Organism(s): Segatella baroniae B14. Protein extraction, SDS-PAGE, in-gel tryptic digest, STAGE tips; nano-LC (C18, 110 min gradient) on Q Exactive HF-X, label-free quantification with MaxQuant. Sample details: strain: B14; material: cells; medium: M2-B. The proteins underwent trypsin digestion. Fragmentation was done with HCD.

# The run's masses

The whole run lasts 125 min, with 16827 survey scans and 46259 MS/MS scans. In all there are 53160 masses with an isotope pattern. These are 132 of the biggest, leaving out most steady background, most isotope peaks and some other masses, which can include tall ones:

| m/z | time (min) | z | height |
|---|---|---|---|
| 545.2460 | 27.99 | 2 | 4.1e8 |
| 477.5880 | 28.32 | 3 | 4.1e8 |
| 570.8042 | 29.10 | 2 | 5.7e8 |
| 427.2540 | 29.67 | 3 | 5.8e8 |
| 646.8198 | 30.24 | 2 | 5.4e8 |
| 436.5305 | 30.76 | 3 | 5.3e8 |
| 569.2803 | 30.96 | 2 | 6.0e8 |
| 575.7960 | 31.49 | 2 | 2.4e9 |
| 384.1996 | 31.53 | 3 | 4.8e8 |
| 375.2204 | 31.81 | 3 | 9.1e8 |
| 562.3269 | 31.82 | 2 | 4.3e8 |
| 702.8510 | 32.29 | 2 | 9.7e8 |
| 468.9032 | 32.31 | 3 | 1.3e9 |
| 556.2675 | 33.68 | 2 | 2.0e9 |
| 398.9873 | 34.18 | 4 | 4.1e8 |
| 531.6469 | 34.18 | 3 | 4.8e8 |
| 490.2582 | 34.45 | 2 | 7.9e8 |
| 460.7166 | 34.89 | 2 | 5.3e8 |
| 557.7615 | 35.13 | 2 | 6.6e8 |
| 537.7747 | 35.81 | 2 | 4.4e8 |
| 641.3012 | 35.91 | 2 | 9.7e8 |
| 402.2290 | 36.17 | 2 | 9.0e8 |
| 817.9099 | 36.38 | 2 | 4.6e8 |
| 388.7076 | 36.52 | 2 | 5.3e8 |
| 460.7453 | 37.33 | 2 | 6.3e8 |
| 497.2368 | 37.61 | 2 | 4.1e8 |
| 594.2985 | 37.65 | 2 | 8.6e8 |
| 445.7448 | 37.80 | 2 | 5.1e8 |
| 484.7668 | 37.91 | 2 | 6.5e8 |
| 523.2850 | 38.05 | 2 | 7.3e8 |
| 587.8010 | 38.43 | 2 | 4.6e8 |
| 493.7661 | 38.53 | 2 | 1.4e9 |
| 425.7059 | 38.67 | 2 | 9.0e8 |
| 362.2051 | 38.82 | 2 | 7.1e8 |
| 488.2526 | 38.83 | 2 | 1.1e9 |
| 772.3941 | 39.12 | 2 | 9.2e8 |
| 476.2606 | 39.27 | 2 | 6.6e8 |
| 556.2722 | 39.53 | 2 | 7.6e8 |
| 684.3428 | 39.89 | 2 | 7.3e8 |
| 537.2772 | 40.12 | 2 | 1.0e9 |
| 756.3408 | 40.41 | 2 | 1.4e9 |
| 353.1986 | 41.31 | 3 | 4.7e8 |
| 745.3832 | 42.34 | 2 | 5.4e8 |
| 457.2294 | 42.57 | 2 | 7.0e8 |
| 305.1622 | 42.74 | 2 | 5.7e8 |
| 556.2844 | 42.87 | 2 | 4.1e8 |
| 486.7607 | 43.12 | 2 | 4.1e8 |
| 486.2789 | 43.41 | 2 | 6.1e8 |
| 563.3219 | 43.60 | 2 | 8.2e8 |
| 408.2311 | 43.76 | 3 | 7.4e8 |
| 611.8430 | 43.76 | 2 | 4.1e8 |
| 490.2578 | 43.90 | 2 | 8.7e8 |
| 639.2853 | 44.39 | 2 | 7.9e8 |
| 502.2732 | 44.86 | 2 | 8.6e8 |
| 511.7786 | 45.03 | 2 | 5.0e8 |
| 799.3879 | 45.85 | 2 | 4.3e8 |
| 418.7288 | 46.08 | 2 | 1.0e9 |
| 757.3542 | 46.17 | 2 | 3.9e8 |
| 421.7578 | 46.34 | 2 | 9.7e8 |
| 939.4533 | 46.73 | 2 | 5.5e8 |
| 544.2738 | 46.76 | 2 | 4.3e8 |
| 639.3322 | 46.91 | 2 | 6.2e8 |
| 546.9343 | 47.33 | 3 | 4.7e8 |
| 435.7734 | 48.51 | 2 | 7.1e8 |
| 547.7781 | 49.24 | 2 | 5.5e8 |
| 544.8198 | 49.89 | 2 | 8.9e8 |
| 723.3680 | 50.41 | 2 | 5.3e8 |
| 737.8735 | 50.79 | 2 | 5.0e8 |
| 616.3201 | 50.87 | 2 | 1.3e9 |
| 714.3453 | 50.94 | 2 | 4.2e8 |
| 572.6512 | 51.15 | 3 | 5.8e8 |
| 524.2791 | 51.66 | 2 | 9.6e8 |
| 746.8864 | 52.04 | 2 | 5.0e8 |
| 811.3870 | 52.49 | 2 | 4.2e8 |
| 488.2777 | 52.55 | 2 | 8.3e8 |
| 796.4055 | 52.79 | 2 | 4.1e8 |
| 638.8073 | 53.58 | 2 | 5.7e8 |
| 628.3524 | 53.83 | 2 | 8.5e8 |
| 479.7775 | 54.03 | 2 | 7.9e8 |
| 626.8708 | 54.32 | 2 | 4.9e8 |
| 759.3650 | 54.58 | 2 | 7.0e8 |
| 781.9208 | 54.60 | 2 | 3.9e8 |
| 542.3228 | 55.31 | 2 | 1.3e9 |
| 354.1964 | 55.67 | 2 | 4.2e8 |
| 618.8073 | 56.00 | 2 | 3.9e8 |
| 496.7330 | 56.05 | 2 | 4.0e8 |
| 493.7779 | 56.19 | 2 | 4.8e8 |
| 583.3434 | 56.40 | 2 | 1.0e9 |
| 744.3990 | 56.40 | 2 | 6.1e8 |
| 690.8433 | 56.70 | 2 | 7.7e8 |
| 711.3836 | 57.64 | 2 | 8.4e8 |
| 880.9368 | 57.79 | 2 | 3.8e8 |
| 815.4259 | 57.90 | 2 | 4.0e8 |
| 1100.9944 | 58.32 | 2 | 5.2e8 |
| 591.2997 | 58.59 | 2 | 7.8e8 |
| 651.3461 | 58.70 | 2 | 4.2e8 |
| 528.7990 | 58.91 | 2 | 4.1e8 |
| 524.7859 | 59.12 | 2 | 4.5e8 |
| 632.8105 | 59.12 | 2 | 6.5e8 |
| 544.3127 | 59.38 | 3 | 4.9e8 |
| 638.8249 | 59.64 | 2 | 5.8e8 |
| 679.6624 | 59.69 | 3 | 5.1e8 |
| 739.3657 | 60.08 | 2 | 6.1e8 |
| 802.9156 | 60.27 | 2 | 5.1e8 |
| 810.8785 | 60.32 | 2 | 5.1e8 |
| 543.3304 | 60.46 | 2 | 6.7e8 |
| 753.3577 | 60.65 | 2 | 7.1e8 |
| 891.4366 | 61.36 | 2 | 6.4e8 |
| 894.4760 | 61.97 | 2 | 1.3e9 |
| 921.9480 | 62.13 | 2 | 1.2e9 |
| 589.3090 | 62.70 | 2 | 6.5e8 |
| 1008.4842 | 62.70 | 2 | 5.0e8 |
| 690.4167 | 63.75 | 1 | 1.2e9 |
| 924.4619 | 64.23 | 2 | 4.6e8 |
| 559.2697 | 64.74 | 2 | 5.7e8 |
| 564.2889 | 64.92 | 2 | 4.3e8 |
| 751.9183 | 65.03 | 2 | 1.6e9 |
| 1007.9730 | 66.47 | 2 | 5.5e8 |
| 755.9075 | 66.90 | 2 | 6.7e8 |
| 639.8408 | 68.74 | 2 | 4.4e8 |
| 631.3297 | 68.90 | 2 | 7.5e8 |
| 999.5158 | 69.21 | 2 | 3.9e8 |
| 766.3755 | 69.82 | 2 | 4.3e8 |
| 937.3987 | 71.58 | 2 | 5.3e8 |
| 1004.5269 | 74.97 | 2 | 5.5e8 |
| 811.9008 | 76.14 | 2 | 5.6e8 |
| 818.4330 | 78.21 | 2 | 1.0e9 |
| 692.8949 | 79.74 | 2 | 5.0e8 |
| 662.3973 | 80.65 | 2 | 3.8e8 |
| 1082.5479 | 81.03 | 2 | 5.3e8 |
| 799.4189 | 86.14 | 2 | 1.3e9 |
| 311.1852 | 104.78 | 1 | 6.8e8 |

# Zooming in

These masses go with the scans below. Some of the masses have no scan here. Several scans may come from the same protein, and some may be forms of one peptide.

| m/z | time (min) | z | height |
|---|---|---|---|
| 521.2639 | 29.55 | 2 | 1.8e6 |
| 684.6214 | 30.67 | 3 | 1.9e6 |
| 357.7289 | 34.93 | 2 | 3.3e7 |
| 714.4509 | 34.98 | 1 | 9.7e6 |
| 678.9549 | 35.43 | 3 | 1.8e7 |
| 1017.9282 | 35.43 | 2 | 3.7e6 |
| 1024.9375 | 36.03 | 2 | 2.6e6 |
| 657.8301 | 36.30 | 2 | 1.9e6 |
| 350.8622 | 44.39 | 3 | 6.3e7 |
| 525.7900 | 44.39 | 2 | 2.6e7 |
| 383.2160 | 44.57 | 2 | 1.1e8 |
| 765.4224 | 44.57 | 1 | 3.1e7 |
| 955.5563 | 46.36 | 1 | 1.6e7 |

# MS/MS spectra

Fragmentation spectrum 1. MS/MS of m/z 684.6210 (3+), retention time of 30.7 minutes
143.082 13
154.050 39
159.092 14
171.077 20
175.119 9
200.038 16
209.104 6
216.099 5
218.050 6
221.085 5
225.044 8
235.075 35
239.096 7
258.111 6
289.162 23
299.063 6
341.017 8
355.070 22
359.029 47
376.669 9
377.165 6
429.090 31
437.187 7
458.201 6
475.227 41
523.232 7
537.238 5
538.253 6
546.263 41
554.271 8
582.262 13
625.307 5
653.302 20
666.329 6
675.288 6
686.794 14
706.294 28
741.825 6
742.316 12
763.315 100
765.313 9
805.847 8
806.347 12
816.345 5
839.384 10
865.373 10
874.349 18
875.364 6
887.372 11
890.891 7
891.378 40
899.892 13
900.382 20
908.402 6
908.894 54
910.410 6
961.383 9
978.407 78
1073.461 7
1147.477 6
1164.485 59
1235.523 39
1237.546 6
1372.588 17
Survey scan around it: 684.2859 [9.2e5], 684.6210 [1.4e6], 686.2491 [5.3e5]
Fragment ions: 175.119 y(1); 289.162 y(2); 475.227 y(4); 546.263 y(5); 706.294 y(6); 763.315 y(7); 891.378 y(8); 978.407 y(9); 1164.485 y(10); 1235.523 y(11); 1372.588 y(12); 686.794 y(12)++; 865.373 y(15)++; 908.894 y(16)++; 235.075 b(2); 887.372 b(8); 458.201 y(4)-NH3; 874.349 y(8)-NH3; 437.187 y(8)-H2O++; 961.383 y(9)-NH3; 741.825 y(13)-H2O++; 742.316 y(13)-NH3++; 805.847 y(14)-H2O++; 806.347 y(14)-NH3++; 899.892 y(16)-H2O++; 900.382 y(16)-NH3++; 171.077 b(2)-CH4SO; 258.111 b(3)-CH4SO; 209.104 internal HA; 216.099 internal SQ; 159.092 imm W
First choice: SM[Oxidation]STQQHAWSQGC[Carbamidomethyl]AGENR selected as M+1
Certainty: firm, 99%
Protein: Putative SusD/RagB family protein (PBR_2392, D8DUB6, Segatella baroniae)

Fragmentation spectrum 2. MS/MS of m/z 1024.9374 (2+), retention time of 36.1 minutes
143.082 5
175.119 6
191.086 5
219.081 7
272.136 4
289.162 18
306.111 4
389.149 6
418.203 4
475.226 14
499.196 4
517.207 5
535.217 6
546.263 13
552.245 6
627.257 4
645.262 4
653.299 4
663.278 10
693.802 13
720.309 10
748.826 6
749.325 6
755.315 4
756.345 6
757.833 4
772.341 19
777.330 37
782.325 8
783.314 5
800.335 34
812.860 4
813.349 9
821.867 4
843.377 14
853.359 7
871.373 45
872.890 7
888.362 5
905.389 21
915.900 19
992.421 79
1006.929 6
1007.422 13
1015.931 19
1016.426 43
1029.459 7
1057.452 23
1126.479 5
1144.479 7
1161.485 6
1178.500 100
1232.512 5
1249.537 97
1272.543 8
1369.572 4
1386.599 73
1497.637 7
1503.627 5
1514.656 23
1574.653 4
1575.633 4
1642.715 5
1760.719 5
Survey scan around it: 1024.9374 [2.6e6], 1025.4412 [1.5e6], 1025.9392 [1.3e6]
Fragment ions: 175.119 y(1); 289.162 y(2); 418.203 y(3); 475.226 y(4); 546.263 y(5); 720.309 y(6); 777.330 y(7); 905.389 y(8); 992.421 y(9); 1178.500 y(10); 1249.537 y(11); 1386.599 y(12); 693.802 y(12)++; 1514.656 y(13); 757.833 y(13)++; 1642.715 y(14); 821.867 y(14)++; 915.900 y(16)++; 219.081 b(2); 306.111 b(3); 535.217 b(5); 663.278 b(6); 800.335 b(7); 871.373 b(8); 1057.452 b(9); 1144.479 b(10); 1272.543 b(11); 1574.653 b(14); 1760.719 b(16); 272.136 y(2)-NH3; 888.362 y(8)-NH3; 1232.512 y(11)-NH3; 1369.572 y(12)-NH3; 1497.637 y(13)-NH3; 748.826 y(13)-H2O++; 749.325 y(13)-NH3++; 812.860 y(14)-H2O++; 813.349 y(14)-NH3++; 389.149 b(4)-H2O; 517.207 b(5)-H2O; 645.262 b(6)-H2O; 782.325 b(7)-H2O; 783.314 b(7)-NH3; 853.359 b(8)-H2O; 1126.479 b(10)-H2O; 191.086 a(2); 772.341 a(7); 843.377 a(8); 1029.459 a(9); 1015.931 parent-H2O++; 1016.426 parent-NH3++
First choice: SMSTQQHAWSQGC[Propionamide]AGENR
Certainty: good, 90%
Protein: Putative SusD/RagB family protein (PBR_2392, D8DUB6, Segatella baroniae)

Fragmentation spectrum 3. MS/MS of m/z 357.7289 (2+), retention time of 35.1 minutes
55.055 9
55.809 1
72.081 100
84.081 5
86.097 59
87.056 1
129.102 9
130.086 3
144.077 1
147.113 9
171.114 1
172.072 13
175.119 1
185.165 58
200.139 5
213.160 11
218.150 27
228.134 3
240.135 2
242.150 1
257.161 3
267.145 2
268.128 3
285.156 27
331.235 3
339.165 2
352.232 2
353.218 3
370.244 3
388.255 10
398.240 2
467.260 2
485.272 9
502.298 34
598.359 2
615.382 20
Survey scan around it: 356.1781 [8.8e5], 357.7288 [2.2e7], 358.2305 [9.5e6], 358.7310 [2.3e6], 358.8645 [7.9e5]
Fragment ions: 147.113 y(1); 218.150 y(2); 331.235 y(3); 388.255 y(4); 502.298 y(5); 615.382 y(6); 213.160 b(2); 129.102 y(1)-H2O; 130.086 y(1)-NH3; 200.139 y(2)-H2O; 370.244 y(4)-H2O; 485.272 y(5)-NH3; 598.359 y(6)-NH3; 185.165 a(2); 144.077 internal NG-CO; 171.114 internal GI; 172.072 internal NG; 228.134 internal LN; 242.150 internal GIA; 285.156 internal LNG; 398.240 internal LNGI; 72.081 imm V; 84.081 imm K-NH3; 86.097 imm L/I; 87.056 imm N
First choice: VLNGIAK
Certainty: firm, 99%
Protein: Putative SusD/RagB family protein (PBR_2392, D8DUB6, Segatella baroniae)

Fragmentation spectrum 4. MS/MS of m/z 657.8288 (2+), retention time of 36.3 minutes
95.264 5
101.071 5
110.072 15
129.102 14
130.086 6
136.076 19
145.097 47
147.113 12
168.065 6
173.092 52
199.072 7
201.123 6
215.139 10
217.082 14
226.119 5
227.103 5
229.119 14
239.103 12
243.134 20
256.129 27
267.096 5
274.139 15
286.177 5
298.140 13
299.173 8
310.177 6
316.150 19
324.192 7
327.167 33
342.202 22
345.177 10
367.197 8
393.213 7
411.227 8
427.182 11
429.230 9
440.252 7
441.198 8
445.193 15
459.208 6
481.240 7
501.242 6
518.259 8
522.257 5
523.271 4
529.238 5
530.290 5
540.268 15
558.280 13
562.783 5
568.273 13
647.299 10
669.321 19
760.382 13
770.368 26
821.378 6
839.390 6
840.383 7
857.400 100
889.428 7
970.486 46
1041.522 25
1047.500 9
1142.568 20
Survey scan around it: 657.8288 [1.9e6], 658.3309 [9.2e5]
Fragment ions: 147.113 y(1); 310.177 y(2); 367.197 y(3); 481.240 y(4); 568.273 y(5); 669.321 y(6); 770.368 y(7); 857.400 y(8); 970.486 y(9); 1041.522 y(10); 1142.568 y(11); 173.092 b(2); 274.139 b(3); 345.177 b(4); 129.102 y(1)-H2O; 130.086 y(1)-NH3; 839.390 y(8)-H2O; 562.783 y(11)-H2O++; 256.129 b(3)-H2O; 327.167 b(4)-H2O; 440.252 b(5)-H2O; 145.097 a(2); 201.123 internal LS; 286.177 internal TAL; 136.076 imm Y
First choice: TATALSTTSNGYK
Certainty: firm, 99%
Protein: Putative SusD/RagB family protein (PBR_2392, D8DUB6, Segatella baroniae)

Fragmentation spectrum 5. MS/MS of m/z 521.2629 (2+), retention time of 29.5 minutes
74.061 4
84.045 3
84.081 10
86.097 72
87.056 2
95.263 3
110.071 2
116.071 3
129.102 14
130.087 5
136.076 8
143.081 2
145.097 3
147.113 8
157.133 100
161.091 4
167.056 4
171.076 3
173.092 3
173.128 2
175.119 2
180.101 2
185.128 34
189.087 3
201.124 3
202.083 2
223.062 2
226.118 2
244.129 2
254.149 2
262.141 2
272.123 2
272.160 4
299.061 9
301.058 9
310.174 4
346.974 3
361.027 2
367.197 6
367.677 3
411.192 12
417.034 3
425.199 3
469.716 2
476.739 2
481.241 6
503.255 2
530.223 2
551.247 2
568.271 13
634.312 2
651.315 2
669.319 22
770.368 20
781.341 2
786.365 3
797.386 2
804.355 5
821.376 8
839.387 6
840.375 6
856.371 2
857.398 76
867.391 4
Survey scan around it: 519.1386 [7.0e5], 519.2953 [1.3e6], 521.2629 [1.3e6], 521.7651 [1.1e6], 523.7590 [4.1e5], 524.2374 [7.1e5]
Compared with scan 4, this peptide measures about 273.13 Da lighter. Shared peaks include scan 4's y(1), y(2), y(3), y(4), y(5), y(6), y(7) and y(8).
Fragment ions: 147.113 y(1); 310.174 y(2); 367.197 y(3); 481.241 y(4); 568.271 y(5); 669.319 y(6); 770.368 y(7); 857.398 y(8); 185.128 b(2); 272.160 b(3); 129.102 y(1)-H2O; 130.087 y(1)-NH3; 551.247 y(5)-NH3; 651.315 y(6)-H2O; 839.387 y(8)-H2O; 840.375 y(8)-NH3; 476.739 y(9)-H2O++; 254.149 b(3)-H2O; 157.133 a(2); 161.091 internal ST-CO; 171.076 internal ST-H2O; 173.128 internal LS-CO; 189.087 internal ST; 201.124 internal LS; 202.083 internal SN; 74.061 imm T; 84.081 imm K-NH3; 86.097 imm L/I; 87.056 imm N; 136.076 imm Y
First choice: ALSTTSNGYK
Certainty: firm, 99%
Protein: Putative SusD/RagB family protein (PBR_2392, D8DUB6, Segatella baroniae)

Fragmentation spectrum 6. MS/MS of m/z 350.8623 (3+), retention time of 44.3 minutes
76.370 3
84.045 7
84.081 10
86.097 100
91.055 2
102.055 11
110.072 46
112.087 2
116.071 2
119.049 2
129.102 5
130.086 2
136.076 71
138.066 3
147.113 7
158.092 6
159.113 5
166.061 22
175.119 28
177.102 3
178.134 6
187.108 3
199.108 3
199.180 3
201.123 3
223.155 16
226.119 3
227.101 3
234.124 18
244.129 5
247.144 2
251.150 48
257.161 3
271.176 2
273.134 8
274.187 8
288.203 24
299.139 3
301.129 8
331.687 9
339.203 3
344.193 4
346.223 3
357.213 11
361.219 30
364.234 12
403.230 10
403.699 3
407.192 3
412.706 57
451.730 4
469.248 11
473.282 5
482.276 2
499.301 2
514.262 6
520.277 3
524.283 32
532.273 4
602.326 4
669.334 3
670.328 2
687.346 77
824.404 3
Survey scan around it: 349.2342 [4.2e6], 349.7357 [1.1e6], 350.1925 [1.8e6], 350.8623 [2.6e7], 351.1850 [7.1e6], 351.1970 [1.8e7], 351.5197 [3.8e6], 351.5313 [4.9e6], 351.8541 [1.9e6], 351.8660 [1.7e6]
Fragment ions: 175.119 y(1); 274.187 y(2); 361.219 y(3); 524.283 y(4); 687.346 y(5); 824.404 y(6); 412.706 y(6)++; 469.248 y(7)++; 364.234 b(3); 158.092 y(1)-NH3; 257.161 y(2)-NH3; 344.193 y(3)-NH3; 669.334 y(5)-H2O; 403.699 y(6)-H2O++; 346.223 b(3)-H2O; 199.180 a(2); 159.113 internal SV-CO; 187.108 internal SV; 223.155 internal LH-CO; 251.150 internal LH; 273.134 internal HY-CO; 301.129 internal HY; 86.097 imm L/I; 110.072 imm H; 112.087 imm R-NH3; 136.076 imm Y
First choice: LLHYYSVR
Certainty: firm, 99%
Protein: Putative SusD/RagB family protein (PBR_2392, D8DUB6, Segatella baroniae)
Probably co-isolated: KDIYEDLR, charge 3, m/z 351.19; its peaks: 244.129 b(2); 288.203 y(2); 357.213 b(3); 403.230 y(3); 520.277 b(4); 532.273 y(4)

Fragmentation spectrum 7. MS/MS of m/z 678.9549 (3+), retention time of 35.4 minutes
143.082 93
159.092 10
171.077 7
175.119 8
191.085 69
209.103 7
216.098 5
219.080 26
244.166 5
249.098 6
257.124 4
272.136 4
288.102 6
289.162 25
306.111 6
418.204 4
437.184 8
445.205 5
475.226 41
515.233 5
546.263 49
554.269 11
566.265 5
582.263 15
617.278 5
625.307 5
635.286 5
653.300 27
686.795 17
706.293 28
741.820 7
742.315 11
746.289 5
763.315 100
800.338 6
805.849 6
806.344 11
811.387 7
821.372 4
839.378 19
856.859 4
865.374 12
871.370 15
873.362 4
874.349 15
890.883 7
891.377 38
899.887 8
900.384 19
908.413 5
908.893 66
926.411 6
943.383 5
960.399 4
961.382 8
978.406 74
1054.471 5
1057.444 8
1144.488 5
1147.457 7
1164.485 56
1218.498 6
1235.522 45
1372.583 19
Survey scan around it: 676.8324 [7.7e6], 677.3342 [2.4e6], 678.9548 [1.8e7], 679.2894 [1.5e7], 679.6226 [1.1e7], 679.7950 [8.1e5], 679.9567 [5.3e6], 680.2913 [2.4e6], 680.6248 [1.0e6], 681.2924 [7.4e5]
Relative to scan 2, the neutral mass is about 14.02 Da lighter. Shared peaks include scan 2's b(8), b(9), b(10), y(1), y(2), y(3), y(4) and y(5). Shifted by that mass: that scan's y(6) to 706.293, y(7) to 763.315, y(8) to 891.377, y(9) to 978.406, y(10) to 1164.485.
Fragment ions: 175.119 y(1); 289.162 y(2); 418.204 y(3); 475.226 y(4); 546.263 y(5); 706.293 y(6); 763.315 y(7); 891.377 y(8); 978.406 y(9); 1164.485 y(10); 1235.522 y(11); 1372.583 y(12); 686.795 y(12)++; 865.374 y(15)++; 908.893 y(16)++; 219.080 b(2); 306.111 b(3); 800.338 b(7); 871.370 b(8); 1057.444 b(9); 1144.488 b(10); 272.136 y(2)-NH3; 746.289 y(7)-NH3; 873.362 y(8)-H2O; 874.349 y(8)-NH3; 437.184 y(8)-H2O++; 960.399 y(9)-H2O; 961.382 y(9)-NH3; 1147.457 y(10)-NH3; 1218.498 y(11)-NH3; 741.820 y(13)-H2O++; 742.315 y(13)-NH3++; 805.849 y(14)-H2O++; 806.344 y(14)-NH3++; 856.859 y(15)-NH3++; 899.887 y(16)-H2O++; 900.384 y(16)-NH3++; 288.102 b(3)-H2O; 191.085 a(2); 209.103 internal HA; 216.098 internal SQ; 257.124 internal QQ; 445.205 internal STQQ; 159.092 imm W
First choice: SMSTQQHAWSQGC[Carbamidomethyl]AGENR
Certainty: firm, 99%
Protein: Putative SusD/RagB family protein (PBR_2392, D8DUB6, Segatella baroniae)

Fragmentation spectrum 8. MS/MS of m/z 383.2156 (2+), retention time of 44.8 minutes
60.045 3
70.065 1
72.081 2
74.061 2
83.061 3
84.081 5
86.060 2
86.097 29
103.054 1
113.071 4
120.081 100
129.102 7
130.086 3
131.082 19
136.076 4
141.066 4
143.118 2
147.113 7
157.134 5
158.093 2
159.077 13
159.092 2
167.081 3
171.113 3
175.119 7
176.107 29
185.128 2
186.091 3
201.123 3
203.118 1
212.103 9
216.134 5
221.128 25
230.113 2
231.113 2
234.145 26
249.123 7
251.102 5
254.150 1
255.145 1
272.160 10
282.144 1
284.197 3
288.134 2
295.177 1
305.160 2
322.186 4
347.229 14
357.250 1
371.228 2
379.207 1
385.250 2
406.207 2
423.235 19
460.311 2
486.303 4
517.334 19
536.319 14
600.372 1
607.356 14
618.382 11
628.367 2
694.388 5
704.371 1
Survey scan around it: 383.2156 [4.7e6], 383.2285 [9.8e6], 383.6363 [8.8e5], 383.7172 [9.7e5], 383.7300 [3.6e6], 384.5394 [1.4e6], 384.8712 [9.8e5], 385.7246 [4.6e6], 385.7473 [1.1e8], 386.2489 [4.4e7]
Fragment ions: 175.119 y(1); 322.186 y(2); 423.235 y(3); 536.319 y(4); 607.356 y(5); 694.388 y(6); 159.077 b(2); 230.113 b(3); 158.093 y(1)-NH3; 305.160 y(2)-NH3; 406.207 y(3)-NH3; 295.177 y(5)-H2O++; 141.066 b(2)-H2O; 212.103 b(3)-H2O; 131.082 a(2); 157.134 internal AL-CO; 185.128 internal AL; 254.150 internal SAL-H2O; 272.160 internal SAL; 60.045 imm S; 74.061 imm T; 86.097 imm L/I; 120.081 imm F
First choice: ASALTFR
Certainty: firm, 99%
Protein: Putative SusD/RagB family protein (PBR_2392, D8DUB6, Segatella baroniae)
Probably co-isolated: FTGIISK, charge 2, m/z 383.23; its peaks: 147.113 y(1); 234.145 y(2); 249.123 b(2); 347.229 y(3); 460.311 y(4); 517.334 y(5); 618.382 y(6)

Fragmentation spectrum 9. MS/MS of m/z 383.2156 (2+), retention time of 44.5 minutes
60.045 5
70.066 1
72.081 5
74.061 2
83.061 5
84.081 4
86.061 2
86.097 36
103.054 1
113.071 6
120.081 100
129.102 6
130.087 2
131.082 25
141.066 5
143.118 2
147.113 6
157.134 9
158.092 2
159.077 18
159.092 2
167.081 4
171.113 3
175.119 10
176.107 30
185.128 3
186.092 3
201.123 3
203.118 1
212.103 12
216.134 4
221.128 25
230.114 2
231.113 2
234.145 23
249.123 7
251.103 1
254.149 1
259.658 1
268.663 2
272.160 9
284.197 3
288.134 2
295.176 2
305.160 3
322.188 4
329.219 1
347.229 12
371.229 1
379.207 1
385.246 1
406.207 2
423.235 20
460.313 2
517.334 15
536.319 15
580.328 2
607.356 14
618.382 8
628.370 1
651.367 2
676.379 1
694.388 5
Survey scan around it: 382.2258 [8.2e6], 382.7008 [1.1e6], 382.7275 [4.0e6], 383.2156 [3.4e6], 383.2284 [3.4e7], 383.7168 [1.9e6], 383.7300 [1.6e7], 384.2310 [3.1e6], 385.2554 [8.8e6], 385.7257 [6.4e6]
The same precursor as scan 8 and at about the same time. Recurring here: that scan's b(2), b(3), y(1), y(2), y(3), y(4), y(5) and y(6).
Fragment ions: 175.119 y(1); 322.188 y(2); 423.235 y(3); 536.319 y(4); 268.663 y(4)++; 607.356 y(5); 694.388 y(6); 159.077 b(2); 230.114 b(3); 158.092 y(1)-NH3; 305.160 y(2)-NH3; 406.207 y(3)-NH3; 259.658 y(4)-H2O++; 295.176 y(5)-H2O++; 676.379 y(6)-H2O; 141.066 b(2)-H2O; 212.103 b(3)-H2O; 131.082 a(2); 157.134 internal AL-CO; 185.128 internal AL; 254.149 internal SAL-H2O; 272.160 internal SAL; 60.045 imm S; 74.061 imm T; 86.097 imm L/I; 120.081 imm F
First choice: ASALTFR
Certainty: firm, 99%
Protein: Putative SusD/RagB family protein (PBR_2392, D8DUB6, Segatella baroniae)
Probably co-isolated: FTGIISK, charge 2, m/z 383.23; its peaks: 147.113 y(1); 234.145 y(2); 249.123 b(2); 347.229 y(3); 460.313 y(4); 517.334 y(5); 618.382 y(6)

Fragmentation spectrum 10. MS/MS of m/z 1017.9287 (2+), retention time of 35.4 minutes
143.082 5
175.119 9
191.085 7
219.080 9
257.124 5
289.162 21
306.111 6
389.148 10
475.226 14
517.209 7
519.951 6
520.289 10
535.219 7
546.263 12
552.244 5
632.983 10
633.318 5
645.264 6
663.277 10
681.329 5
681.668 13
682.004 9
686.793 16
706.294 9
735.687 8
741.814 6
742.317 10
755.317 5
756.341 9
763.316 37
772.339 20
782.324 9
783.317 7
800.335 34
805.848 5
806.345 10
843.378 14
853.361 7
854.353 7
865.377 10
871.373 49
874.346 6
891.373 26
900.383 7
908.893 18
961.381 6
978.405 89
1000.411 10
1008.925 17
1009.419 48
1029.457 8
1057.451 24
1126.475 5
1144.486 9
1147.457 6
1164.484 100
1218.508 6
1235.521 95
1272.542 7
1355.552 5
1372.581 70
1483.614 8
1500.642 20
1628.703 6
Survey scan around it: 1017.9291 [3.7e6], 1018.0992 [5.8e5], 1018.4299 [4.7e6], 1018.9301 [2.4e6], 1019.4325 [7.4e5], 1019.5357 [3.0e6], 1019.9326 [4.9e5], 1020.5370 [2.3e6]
The same neutral mass as scan 7, at another charge and at about the same time. Shared peaks include that scan's y(8), y(9), y(10), y(11), y(12), y(12)++, y(15)++ and y(16)++.
Fragment ions: 175.119 y(1); 289.162 y(2); 475.226 y(4); 546.263 y(5); 706.294 y(6); 763.316 y(7); 891.373 y(8); 978.405 y(9); 1164.484 y(10); 1235.521 y(11); 1372.581 y(12); 686.793 y(12)++; 1500.642 y(13); 1628.703 y(14); 865.377 y(15)++; 908.893 y(16)++; 219.080 b(2); 306.111 b(3); 535.219 b(5); 663.277 b(6); 800.335 b(7); 871.373 b(8); 1057.451 b(9); 1144.486 b(10); 1272.542 b(11); 874.346 y(8)-NH3; 961.381 y(9)-NH3; 1147.457 y(10)-NH3; 1355.552 y(12)-NH3; 1483.614 y(13)-NH3; 741.814 y(13)-H2O++; 742.317 y(13)-NH3++; 805.848 y(14)-H2O++; 806.345 y(14)-NH3++; 900.383 y(16)-NH3++; 389.148 b(4)-H2O; 517.209 b(5)-H2O; 645.264 b(6)-H2O; 782.324 b(7)-H2O; 853.361 b(8)-H2O; 854.353 b(8)-NH3; 1126.475 b(10)-H2O; 191.085 a(2); 772.339 a(7); 843.378 a(8); 1029.457 a(9); 1008.925 parent-H2O++; 1009.419 parent-NH3++; 257.124 internal QQ
First choice: SMSTQQHAWSQGC[Carbamidomethyl]AGENR
Certainty: firm, 99%
Protein: Putative SusD/RagB family protein (PBR_2392, D8DUB6, Segatella baroniae)

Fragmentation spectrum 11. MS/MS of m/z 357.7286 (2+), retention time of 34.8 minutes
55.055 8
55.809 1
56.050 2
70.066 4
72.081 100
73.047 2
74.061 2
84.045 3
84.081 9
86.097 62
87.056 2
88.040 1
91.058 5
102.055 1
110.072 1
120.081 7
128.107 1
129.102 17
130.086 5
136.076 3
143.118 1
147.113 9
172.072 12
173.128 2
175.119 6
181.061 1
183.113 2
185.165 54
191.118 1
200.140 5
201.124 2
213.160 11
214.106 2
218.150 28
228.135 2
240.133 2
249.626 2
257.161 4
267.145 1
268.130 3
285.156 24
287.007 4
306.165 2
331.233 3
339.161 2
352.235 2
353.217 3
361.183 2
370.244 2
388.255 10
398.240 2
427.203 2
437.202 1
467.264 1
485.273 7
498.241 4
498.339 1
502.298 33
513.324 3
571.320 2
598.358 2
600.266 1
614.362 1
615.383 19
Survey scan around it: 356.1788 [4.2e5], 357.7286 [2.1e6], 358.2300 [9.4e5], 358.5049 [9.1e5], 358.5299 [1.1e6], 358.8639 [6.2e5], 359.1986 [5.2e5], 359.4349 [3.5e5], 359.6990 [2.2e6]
Same precursor as scan 3 and at about the same time. The peaks in common include scan 3's b(2), y(1), y(2), y(3), y(4), y(5) and y(6).
Fragment ions: 147.113 y(1); 218.150 y(2); 331.233 y(3); 388.255 y(4); 502.298 y(5); 615.383 y(6); 213.160 b(2); 129.102 y(1)-H2O; 130.086 y(1)-NH3; 200.140 y(2)-H2O; 201.124 y(2)-NH3; 370.244 y(4)-H2O; 485.273 y(5)-NH3; 598.358 y(6)-NH3; 185.165 a(2); 172.072 internal NG; 228.135 internal LN; 285.156 internal LNG; 398.240 internal LNGI; 72.081 imm V; 84.081 imm K-NH3; 86.097 imm L/I; 87.056 imm N
First choice: VLNGIAK
Certainty: firm, 99%
Protein: Putative SusD/RagB family protein (PBR_2392, D8DUB6, Segatella baroniae)

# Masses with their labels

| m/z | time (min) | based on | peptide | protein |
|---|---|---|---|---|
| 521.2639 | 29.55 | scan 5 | ALSTTSNGYK | Putative SusD/RagB family protein (D8DUB6) |
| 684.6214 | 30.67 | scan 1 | SM[Oxidation]STQQHAWSQGC[Carbamidomethyl]AGENR selected as M+1 | Putative SusD/RagB family protein (D8DUB6) |
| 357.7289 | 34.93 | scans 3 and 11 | VLNGIAK | Putative SusD/RagB family protein (D8DUB6) |
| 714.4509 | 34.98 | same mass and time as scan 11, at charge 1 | VLNGIAK | Putative SusD/RagB family protein (D8DUB6) |
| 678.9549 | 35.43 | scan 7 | SMSTQQHAWSQGC[Carbamidomethyl]AGENR | Putative SusD/RagB family protein (D8DUB6) |
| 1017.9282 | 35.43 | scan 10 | SMSTQQHAWSQGC[Carbamidomethyl]AGENR | Putative SusD/RagB family protein (D8DUB6) |
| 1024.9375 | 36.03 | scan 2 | SMSTQQHAWSQGC[Propionamide]AGENR | Putative SusD/RagB family protein (D8DUB6) |
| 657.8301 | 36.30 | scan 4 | TATALSTTSNGYK | Putative SusD/RagB family protein (D8DUB6) |
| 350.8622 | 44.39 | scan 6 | LLHYYSVR | Putative SusD/RagB family protein (D8DUB6) |
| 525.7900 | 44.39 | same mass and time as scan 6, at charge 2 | LLHYYSVR | Putative SusD/RagB family protein (D8DUB6) |
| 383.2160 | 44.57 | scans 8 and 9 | ASALTFR | Putative SusD/RagB family protein (D8DUB6) |
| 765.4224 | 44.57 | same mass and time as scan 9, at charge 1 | ASALTFR | Putative SusD/RagB family protein (D8DUB6) |
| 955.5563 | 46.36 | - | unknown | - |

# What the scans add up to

- Scans 1, 2, 3, 4, 5, 6, 7, 8, 9, 10 and 11: 6 peptides of Putative SusD/RagB family protein (PBR_2392, D8DUB6, Segatella baroniae). These scans cover residues 19-56, 131-137 and 144-151 of its 538 residues.